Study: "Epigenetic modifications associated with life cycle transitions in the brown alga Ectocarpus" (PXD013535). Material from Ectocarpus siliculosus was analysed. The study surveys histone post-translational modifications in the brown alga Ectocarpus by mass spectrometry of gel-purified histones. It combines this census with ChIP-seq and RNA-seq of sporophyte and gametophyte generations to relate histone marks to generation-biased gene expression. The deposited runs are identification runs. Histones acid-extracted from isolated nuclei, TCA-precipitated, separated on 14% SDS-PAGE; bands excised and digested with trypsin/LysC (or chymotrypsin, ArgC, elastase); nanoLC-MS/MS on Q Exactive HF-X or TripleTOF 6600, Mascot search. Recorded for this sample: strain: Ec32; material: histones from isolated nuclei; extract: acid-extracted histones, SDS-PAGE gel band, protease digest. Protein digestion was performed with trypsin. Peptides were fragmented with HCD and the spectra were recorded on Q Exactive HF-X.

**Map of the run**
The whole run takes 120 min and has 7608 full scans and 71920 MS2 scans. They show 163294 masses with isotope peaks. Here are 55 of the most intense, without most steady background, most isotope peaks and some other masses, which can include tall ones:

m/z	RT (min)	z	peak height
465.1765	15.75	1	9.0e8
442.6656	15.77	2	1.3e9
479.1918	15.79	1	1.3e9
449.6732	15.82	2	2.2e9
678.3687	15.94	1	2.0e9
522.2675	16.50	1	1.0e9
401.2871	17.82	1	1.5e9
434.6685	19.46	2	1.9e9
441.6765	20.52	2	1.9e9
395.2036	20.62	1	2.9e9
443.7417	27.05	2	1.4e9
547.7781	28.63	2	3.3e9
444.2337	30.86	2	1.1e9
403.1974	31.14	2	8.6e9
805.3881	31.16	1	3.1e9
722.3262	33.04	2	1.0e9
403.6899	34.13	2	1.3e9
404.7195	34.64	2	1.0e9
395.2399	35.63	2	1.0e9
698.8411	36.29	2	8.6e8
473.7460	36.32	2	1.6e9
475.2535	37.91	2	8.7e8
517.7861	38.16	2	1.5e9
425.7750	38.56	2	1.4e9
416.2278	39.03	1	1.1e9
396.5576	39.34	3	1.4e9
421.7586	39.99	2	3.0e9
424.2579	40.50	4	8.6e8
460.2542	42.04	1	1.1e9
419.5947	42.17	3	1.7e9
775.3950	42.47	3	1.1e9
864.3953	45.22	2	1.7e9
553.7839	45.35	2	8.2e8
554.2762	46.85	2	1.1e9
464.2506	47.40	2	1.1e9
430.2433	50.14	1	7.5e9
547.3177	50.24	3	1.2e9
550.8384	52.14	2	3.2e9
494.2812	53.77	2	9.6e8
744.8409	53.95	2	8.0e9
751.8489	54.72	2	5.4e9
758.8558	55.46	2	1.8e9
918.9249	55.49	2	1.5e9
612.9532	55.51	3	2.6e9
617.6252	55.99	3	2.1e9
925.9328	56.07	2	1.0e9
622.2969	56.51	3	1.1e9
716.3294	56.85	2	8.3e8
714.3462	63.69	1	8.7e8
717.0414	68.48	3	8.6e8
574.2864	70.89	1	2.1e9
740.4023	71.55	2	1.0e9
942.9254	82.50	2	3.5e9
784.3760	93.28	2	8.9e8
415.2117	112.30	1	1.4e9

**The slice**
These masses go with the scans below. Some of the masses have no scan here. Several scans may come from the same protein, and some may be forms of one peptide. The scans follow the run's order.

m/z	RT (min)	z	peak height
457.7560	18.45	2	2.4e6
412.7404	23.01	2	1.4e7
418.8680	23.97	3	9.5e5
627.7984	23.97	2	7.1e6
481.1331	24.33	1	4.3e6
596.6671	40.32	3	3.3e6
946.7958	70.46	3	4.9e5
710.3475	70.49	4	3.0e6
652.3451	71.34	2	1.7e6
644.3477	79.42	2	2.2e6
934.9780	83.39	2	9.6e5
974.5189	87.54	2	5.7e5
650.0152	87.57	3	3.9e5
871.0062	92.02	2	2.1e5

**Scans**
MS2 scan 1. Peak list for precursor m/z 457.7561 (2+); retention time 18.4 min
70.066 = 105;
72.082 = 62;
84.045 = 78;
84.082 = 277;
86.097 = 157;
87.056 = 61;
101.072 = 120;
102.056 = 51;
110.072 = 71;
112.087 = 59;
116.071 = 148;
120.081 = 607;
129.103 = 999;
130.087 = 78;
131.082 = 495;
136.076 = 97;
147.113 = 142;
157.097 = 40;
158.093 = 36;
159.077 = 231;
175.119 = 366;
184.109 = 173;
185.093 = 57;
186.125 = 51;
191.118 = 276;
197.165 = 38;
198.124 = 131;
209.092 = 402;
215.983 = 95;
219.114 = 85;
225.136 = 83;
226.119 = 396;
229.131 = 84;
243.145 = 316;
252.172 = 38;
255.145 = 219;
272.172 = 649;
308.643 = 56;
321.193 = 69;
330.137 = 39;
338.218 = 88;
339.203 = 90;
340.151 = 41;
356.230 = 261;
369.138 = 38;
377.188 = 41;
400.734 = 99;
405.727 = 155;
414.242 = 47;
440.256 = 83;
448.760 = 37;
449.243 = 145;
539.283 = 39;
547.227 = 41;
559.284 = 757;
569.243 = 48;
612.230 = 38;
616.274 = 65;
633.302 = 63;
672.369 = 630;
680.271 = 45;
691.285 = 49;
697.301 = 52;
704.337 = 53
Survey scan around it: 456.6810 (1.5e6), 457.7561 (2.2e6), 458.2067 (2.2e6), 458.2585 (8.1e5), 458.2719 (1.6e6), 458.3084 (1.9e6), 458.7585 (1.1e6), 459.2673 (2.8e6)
Best hit: NKITGEPR (prob. 0.90)
Peak labels:
y1	175.119
y2	272.172
y5	559.284
y6	672.369
y7(2+)	400.734
b2	243.145
b3	356.230
y1-NH3	158.093
y2-NH3	255.145
b2-H2O	225.136
b2-NH3	226.119
b3-H2O	338.218
b3-NH3	339.203
a1	87.056
precursor-NH3(2+)	449.243
internal TG-CO	131.082
internal TG	159.077
P immonium	70.066
E-H2O immonium	84.045
K-NH3 immonium	84.082
L/I immonium	86.097
E immonium	102.056
R-NH3 immonium	112.087

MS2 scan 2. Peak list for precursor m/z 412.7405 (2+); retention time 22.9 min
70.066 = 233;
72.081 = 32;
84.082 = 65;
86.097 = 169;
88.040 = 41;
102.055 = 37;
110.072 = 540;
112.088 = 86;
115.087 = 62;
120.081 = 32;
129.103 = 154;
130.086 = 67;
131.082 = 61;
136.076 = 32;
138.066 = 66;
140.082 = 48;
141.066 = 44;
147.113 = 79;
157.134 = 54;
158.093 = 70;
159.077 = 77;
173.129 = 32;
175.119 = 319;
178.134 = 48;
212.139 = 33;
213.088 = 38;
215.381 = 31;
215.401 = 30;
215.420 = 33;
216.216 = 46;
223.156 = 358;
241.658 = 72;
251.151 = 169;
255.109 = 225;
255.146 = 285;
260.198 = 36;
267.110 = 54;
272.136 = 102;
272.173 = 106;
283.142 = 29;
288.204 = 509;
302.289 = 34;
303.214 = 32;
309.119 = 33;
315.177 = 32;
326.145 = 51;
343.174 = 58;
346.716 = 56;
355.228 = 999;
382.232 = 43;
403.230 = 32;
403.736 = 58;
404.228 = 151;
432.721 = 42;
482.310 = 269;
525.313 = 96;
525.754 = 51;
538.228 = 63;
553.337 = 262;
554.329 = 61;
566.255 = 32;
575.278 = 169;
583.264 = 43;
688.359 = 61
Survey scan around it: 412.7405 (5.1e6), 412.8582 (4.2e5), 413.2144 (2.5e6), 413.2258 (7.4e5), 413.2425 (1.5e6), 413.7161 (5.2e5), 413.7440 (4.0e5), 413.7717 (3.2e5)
Best hit: DRAPLPR (prob. 0.70)
Peak labels:
y1	175.119
y2	272.173
y4	482.310
y4(2+)	241.658
y6(2+)	355.228
b2	272.136
b3	343.174
y1-NH3	158.093
y2-NH3	255.146
y6-NH3(2+)	346.716
b2-NH3	255.109
b3-NH3	326.145
a1	88.040
a3	315.177
precursor-H2O(2+)	403.736
precursor-NH3(2+)	404.228
P immonium	70.066
L/I immonium	86.097
R-NH3 immonium	112.088
Probably co-isolated: HIGDDIR (2+, m/z 413.21): b2 251.151, y2 288.204, y3 403.230, b5 538.228, y5 575.278, y6 688.359

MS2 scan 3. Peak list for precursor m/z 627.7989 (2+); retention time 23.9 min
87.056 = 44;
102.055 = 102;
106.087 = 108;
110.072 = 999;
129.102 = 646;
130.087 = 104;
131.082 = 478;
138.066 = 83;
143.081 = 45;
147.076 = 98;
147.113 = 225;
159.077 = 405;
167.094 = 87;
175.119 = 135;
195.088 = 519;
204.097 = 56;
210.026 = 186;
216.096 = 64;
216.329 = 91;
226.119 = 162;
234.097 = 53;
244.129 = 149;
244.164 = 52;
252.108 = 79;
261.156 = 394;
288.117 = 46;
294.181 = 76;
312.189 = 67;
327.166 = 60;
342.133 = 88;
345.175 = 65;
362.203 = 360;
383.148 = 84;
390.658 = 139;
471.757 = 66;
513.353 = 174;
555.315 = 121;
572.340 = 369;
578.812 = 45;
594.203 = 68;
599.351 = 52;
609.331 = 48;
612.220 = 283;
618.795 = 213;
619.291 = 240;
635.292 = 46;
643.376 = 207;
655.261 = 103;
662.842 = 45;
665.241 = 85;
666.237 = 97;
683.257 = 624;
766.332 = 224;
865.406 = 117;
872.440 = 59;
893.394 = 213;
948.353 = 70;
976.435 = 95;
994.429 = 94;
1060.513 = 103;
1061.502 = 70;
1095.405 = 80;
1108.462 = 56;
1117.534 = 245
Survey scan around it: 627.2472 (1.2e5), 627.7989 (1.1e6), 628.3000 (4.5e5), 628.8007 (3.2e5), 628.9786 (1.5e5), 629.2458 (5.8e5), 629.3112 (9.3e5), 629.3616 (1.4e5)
Best hit: HGGMNDAPLTNK (prob. 0.99)
Peak labels:
y1	147.113
y2	261.156
y3	362.203
y5	572.340
y6	643.376
y8	872.440
y10	1060.513
y11	1117.534
b2	195.088
b3	252.108
b4	383.148
b6	612.220
b7	683.257
b7(2+)	342.133
b8(2+)	390.658
b9	893.394
b10	994.429
y1-H2O	129.102
y1-NH3	130.087
y2-NH3	244.129
y3-NH3	345.175
y5-NH3	555.315
b3-H2O	234.097
b6-H2O	594.203
b7-H2O	665.241
b7-NH3	666.237
b10-H2O	976.435
a2	167.094
a7	655.261
precursor-H2O(2+)	618.795
precursor-NH3(2+)	619.291
internal TN	216.096
internal PLT-H2O	294.181
internal PLT	312.189
N immonium	87.056
H immonium	110.072

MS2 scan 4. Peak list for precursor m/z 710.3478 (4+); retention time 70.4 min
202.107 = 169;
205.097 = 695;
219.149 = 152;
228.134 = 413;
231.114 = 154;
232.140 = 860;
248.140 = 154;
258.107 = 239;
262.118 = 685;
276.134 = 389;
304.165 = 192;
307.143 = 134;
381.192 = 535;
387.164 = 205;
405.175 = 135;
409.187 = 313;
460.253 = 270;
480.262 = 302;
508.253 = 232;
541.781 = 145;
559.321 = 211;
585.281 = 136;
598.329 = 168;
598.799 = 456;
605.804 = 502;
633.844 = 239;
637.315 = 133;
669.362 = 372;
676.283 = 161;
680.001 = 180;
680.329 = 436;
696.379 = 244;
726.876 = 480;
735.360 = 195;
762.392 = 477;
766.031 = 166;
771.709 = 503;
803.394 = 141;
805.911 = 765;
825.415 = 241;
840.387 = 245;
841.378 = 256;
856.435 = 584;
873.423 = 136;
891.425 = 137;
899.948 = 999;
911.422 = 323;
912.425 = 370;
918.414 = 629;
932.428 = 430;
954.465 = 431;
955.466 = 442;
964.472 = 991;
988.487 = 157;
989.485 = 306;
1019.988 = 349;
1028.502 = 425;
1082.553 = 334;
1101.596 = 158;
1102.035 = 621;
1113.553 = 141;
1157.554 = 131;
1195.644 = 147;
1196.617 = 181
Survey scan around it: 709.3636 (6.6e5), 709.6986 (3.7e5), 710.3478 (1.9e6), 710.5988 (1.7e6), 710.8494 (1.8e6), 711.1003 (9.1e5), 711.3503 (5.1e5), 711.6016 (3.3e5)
Best hit: GFGFVQFQESTSADAALKEEHVIDGR (prob. 0.99)
Peak labels:
y2	232.140
y4	460.253
y5	559.321
y6	696.379
y7	825.415
y8	954.465
y9	1082.553
y9(2+)	541.781
y10	1195.644
y10(2+)	598.329
y11(2+)	633.844
y12(2+)	669.362
y13(2+)	726.876
y14(2+)	762.392
y15(2+)	805.911
y16(2+)	856.435
y17(2+)	899.948
y18(2+)	964.472
y19(2+)	1028.502
y20(2+)	1102.035
b2	205.097
b3	262.118
b4	409.187
b5	508.253
y18-H2O(2+)	955.466
y19-NH3(2+)	1019.988
y21-NH3(2+)	1157.554
a4	381.192
a5	480.262
internal VQ	228.134
internal QF-CO	248.140
internal QE	258.107
internal QF	276.134
internal GFV	304.165
internal FQE-H2O	387.164
internal FQE	405.175

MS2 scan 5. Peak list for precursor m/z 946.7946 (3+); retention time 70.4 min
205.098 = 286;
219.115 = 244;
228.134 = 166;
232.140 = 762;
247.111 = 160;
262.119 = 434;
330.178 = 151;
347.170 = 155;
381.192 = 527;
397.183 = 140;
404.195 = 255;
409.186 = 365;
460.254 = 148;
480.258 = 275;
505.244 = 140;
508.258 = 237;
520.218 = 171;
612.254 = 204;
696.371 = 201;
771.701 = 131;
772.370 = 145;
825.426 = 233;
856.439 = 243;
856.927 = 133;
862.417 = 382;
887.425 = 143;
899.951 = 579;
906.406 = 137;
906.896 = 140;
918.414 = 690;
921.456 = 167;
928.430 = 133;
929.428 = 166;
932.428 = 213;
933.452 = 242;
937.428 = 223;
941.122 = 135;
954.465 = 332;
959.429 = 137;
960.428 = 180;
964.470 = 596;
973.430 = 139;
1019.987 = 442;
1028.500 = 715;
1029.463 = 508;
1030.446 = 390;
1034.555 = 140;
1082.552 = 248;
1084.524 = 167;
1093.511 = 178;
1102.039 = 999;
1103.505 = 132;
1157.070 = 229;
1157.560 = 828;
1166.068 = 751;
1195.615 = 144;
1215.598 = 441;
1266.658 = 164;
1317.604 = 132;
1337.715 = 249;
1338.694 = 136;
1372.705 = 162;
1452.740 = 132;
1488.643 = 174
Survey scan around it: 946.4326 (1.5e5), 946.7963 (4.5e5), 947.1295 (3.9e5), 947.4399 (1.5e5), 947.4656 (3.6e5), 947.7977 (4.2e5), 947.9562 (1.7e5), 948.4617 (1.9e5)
Same neutral mass as scan 4, in a different charge state and at about the same time. The peaks in common include that scan's y7, y8, y9, y16(2+), y17(2+), y18(2+), y19(2+) and y20(2+).
Best hit: GFGFVQFQESTSADAALKEEHVIDGR (prob. 0.99)
Peak labels:
y2	232.140
y3	347.170
y4	460.254
y6	696.371
y7	825.426
y8	954.465
y9	1082.552
y11	1266.658
y12	1337.715
y13	1452.740
y16(2+)	856.439
y17(2+)	899.951
y18(2+)	964.470
y19(2+)	1028.500
y20(2+)	1102.039
y21(2+)	1166.068
y22(2+)	1215.598
b2	205.098
b3	262.119
b4	409.186
b5	508.258
y8-NH3	937.428
y19-NH3(2+)	1019.987
y20-NH3(2+)	1093.511
y21-H2O(2+)	1157.070
y21-NH3(2+)	1157.560
a4	381.192
a5	480.258
precursor-NH3(3+)	941.122
internal VQ	228.134
internal QFQ	404.195

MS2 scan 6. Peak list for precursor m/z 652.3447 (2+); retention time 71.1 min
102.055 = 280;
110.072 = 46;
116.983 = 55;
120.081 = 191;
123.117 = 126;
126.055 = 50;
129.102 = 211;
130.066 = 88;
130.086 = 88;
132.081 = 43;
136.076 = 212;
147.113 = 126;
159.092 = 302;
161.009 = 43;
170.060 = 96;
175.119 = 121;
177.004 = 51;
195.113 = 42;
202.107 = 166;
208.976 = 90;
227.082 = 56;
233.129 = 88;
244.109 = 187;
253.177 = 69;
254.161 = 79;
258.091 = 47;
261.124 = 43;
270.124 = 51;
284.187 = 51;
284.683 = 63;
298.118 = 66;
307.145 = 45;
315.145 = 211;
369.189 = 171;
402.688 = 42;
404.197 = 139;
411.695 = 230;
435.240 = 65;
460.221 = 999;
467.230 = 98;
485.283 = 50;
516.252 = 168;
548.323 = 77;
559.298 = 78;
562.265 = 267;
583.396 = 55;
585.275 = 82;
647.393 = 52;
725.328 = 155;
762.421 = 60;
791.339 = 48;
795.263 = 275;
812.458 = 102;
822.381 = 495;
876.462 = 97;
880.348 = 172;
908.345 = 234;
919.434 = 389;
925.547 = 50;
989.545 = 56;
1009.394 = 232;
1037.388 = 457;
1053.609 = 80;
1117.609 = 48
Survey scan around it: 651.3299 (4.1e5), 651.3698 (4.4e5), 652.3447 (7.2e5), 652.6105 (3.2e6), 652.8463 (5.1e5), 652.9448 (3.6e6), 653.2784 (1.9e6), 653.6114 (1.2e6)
Best hit: WGALNDVILM[Oxidation]R (prob. 0.99)
Peak labels:
y1	175.119
y3	435.240
y4	548.323
y5	647.393
y6	762.421
y7	876.462
y8	989.545
y10	1117.609
b2	244.109
b3	315.145
y5-CH4SO	583.396
y7-CH4SO	812.458
y8-CH4SO	925.547
y10-CH4SO	1053.609
W immonium	159.092

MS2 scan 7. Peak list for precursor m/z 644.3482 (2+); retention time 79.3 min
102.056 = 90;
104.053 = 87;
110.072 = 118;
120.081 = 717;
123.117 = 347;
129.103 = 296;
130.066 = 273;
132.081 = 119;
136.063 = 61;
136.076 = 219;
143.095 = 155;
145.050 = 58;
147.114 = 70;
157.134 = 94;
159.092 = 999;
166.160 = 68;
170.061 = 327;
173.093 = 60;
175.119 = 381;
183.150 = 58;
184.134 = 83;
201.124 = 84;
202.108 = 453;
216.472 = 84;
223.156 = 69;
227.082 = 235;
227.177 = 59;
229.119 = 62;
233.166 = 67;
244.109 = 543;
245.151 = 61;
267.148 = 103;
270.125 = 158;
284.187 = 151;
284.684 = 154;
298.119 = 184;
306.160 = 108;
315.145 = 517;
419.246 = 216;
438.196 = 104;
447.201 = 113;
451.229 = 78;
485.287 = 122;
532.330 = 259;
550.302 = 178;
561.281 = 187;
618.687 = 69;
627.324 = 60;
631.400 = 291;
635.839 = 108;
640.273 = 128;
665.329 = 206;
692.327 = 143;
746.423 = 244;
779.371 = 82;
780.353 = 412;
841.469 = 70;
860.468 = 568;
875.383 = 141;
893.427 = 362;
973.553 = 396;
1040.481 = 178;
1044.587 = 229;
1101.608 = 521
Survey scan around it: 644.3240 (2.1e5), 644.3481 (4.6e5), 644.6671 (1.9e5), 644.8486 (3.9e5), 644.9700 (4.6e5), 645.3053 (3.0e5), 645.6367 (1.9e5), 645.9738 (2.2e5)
Against scan 6, the neutral mass is about 15.99 Da lighter. Shared peaks include scan 6's b2, b3 and y1. Moved by the same mass: scan 6's y3 to 419.246, y4 to 532.330, y5 to 631.400, y6 to 746.423, y7 to 860.468.
Best hit: WGALNDVILMR (prob. 0.99)
Peak labels:
y1	175.119
y2	306.160
y3	419.246
y4	532.330
y5	631.400
y6	746.423
y7	860.468
y8	973.553
y9	1044.587
y10	1101.608
b2	244.109
b3	315.145
b6-NH3	640.273
precursor-NH3(2+)	635.839
internal IL	227.177
M immonium	104.053
W immonium	159.092

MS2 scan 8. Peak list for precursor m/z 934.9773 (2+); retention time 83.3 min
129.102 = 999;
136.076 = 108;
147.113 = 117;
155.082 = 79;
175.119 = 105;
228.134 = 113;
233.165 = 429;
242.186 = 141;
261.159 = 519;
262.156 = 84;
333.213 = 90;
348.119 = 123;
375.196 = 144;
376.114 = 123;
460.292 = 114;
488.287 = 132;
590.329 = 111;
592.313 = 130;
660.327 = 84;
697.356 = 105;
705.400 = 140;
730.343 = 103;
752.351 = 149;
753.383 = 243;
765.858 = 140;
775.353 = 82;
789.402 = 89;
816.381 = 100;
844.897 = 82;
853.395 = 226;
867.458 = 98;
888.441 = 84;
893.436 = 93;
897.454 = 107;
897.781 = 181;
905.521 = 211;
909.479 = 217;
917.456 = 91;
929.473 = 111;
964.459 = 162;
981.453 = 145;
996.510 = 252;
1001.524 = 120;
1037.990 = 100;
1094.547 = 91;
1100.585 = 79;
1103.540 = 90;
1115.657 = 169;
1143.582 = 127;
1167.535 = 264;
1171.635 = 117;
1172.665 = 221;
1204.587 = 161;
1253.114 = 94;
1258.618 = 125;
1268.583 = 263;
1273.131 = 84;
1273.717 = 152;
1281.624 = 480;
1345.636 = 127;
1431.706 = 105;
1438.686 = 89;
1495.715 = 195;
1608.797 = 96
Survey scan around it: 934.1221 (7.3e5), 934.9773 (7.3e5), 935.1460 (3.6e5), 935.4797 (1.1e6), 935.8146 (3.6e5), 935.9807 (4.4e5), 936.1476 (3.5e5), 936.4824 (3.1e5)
Best hit: IFLGGLTWQTTEDM[Oxidation]LK (prob. 0.99)
Peak labels:
y1	147.113
y6	752.351
y7	853.395
y8	981.453
y9	1167.535
y10	1268.583
y12	1438.686
y13	1495.715
y14	1608.797
b2	261.159
b5	488.287
y1-H2O	129.102
y2-H2O	242.186
y7-CH4SO	789.402
y8-CH4SO	917.456
y9-CH4SO	1103.540
y10-CH4SO	1204.587
y13-CH4SO	1431.706
b10-NH3	1100.585
a2	233.165
a5	460.292
internal LGG	228.134

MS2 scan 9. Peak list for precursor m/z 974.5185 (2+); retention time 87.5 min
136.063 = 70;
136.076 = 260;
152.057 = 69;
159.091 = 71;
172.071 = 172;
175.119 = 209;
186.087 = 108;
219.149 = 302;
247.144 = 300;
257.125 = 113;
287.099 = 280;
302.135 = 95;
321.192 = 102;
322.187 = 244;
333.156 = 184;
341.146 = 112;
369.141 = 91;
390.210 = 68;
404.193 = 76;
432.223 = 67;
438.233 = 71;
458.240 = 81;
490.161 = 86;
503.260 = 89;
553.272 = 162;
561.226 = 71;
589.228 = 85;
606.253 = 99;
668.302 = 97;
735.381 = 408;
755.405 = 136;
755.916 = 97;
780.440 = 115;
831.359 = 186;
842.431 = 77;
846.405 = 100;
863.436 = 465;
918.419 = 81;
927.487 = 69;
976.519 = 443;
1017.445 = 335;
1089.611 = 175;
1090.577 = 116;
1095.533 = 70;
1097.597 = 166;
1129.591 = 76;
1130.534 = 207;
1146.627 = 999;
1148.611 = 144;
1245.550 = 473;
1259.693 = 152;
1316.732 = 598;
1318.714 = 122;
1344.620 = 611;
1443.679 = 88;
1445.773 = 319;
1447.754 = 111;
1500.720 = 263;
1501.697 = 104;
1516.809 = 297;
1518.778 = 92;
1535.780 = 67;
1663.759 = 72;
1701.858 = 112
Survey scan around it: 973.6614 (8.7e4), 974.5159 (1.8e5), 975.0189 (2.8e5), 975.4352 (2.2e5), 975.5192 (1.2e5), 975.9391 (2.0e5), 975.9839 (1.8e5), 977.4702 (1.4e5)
Best hit: VFGQAEGLGLLQGNLEFR (prob. 0.99)
Peak labels:
y1	175.119
y2	322.187
y6	735.381
y7	863.436
y8	976.519
y9	1089.611
y10	1146.627
y12	1316.732
y13	1445.773
y14	1516.809
b2	247.144
b4	432.223
b5	503.260
y7-NH3	846.405
y10-NH3	1129.591
a2	219.149
internal GN	172.071
internal GQ	186.087
internal GQA	257.125
internal FGQ	333.156
internal FGQA	404.193

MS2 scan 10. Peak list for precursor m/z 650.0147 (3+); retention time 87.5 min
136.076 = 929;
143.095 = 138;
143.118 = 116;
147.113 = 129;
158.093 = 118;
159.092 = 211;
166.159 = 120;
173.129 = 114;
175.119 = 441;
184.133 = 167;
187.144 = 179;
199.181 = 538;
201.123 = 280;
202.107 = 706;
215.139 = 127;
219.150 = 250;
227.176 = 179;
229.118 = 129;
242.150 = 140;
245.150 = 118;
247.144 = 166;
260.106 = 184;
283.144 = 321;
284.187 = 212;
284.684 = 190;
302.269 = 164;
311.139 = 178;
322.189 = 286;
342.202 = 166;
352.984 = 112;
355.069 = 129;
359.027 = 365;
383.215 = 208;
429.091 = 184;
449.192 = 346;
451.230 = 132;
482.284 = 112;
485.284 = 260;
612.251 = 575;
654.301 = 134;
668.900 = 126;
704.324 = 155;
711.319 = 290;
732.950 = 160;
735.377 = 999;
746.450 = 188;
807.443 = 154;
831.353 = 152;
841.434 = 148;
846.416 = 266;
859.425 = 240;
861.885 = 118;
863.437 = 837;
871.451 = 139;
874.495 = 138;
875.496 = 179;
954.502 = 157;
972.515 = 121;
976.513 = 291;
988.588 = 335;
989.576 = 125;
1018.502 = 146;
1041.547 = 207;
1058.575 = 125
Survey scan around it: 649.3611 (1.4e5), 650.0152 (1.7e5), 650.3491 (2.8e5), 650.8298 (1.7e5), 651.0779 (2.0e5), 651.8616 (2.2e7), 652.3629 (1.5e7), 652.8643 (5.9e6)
Same neutral mass as scan 9, at another charge and at about the same time. Shared peaks include that scan's b2, y1, y2, y6, y7 and y8.
Best hit: VFGQAEGLGLLQGNLEFR (prob. 0.90)
Peak labels:
y1	175.119
y2	322.189
y3	451.230
y6	735.377
y7	863.437
y8	976.513
b2	247.144
b9	859.425
b10	972.515
y1-NH3	158.093
y7-NH3	846.416
b10-H2O	954.502
a2	219.150

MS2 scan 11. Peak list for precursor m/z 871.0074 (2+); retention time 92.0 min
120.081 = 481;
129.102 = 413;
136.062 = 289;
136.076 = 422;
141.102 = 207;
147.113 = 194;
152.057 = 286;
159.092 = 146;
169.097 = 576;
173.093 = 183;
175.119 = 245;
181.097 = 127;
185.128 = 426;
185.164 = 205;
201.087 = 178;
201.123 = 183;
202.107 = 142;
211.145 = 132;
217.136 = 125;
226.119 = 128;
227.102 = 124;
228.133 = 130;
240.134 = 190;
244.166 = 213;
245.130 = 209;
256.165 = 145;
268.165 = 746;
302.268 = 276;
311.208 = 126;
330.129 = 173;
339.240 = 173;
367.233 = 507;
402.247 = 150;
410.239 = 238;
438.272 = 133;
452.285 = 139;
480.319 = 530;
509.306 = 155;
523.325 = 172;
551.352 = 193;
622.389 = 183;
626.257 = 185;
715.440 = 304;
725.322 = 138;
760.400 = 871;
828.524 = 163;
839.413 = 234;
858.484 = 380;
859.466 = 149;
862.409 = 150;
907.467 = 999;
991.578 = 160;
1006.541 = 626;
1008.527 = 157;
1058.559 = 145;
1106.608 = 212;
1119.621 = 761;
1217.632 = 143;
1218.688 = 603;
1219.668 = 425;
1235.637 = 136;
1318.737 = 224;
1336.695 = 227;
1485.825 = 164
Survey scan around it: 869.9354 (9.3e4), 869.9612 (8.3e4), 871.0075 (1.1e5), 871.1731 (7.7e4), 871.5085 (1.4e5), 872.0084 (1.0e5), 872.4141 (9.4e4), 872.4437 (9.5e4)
Best hit: IAAPAVVLVFPTTAGWK (prob. 0.99)
Peak labels:
y1	147.113
y7	760.400
y8	907.467
y9	1006.541
y10	1119.621
y11	1218.688
b2	185.128
b3	256.165
b6	523.325
b7	622.389
y1-H2O	129.102
internal AAP	240.134
internal PAV	268.165
internal PAVV	367.233
internal PAVVL	480.319
F immonium	120.081
W immonium	159.092

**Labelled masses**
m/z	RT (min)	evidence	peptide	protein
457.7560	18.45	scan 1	NKITGEPR	RNA-binding protein, putative (D7FQT7)
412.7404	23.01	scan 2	DRAPLPR (uncertain)	RNA-binding protein, putative (D7FQT7), if the peptide is right
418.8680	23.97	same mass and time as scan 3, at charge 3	HGGMNDAPLTNK	RNA-binding protein, putative (D7FQT7)
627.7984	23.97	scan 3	HGGMNDAPLTNK	RNA-binding protein, putative (D7FQT7)
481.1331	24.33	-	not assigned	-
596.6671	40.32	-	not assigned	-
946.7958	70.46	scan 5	GFGFVQFQESTSADAALKEEHVIDGR	RNA-binding protein, putative (D7FQT7)
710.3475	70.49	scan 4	GFGFVQFQESTSADAALKEEHVIDGR	RNA-binding protein, putative (D7FQT7)
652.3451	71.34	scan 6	WGALNDVILM[Oxidation]R	RNA-binding protein, putative (D7FQT7)
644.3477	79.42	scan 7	WGALNDVILMR	RNA-binding protein, putative (D7FQT7)
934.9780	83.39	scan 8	IFLGGLTWQTTEDM[Oxidation]LK	RNA-binding protein, putative (D7FQT7)
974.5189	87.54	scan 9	VFGQAEGLGLLQGNLEFR	Insulysin isoform 1 (D7FHU5)
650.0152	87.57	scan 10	VFGQAEGLGLLQGNLEFR	Insulysin isoform 1 (D7FHU5)
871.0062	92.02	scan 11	IAAPAVVLVFPTTAGWK	Insulysin isoform 1 (D7FHU5)

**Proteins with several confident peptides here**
- Scans 1, 3, 4, 5, 6, 7 and 8: 5 peptides of RNA-binding protein, putative (Esi_0208_0011, D7FQT7). These scans cover residues 63-78, 84-128 and 165-176 of its 462 residues. Scan 2 may belong here too.
- Scans 9, 10 and 11: 2 peptides of Insulysin isoform 1 (Esi_1103_0001, D7FHU5). These scans cover residues 121-137 and 299-316 of its 320 residues.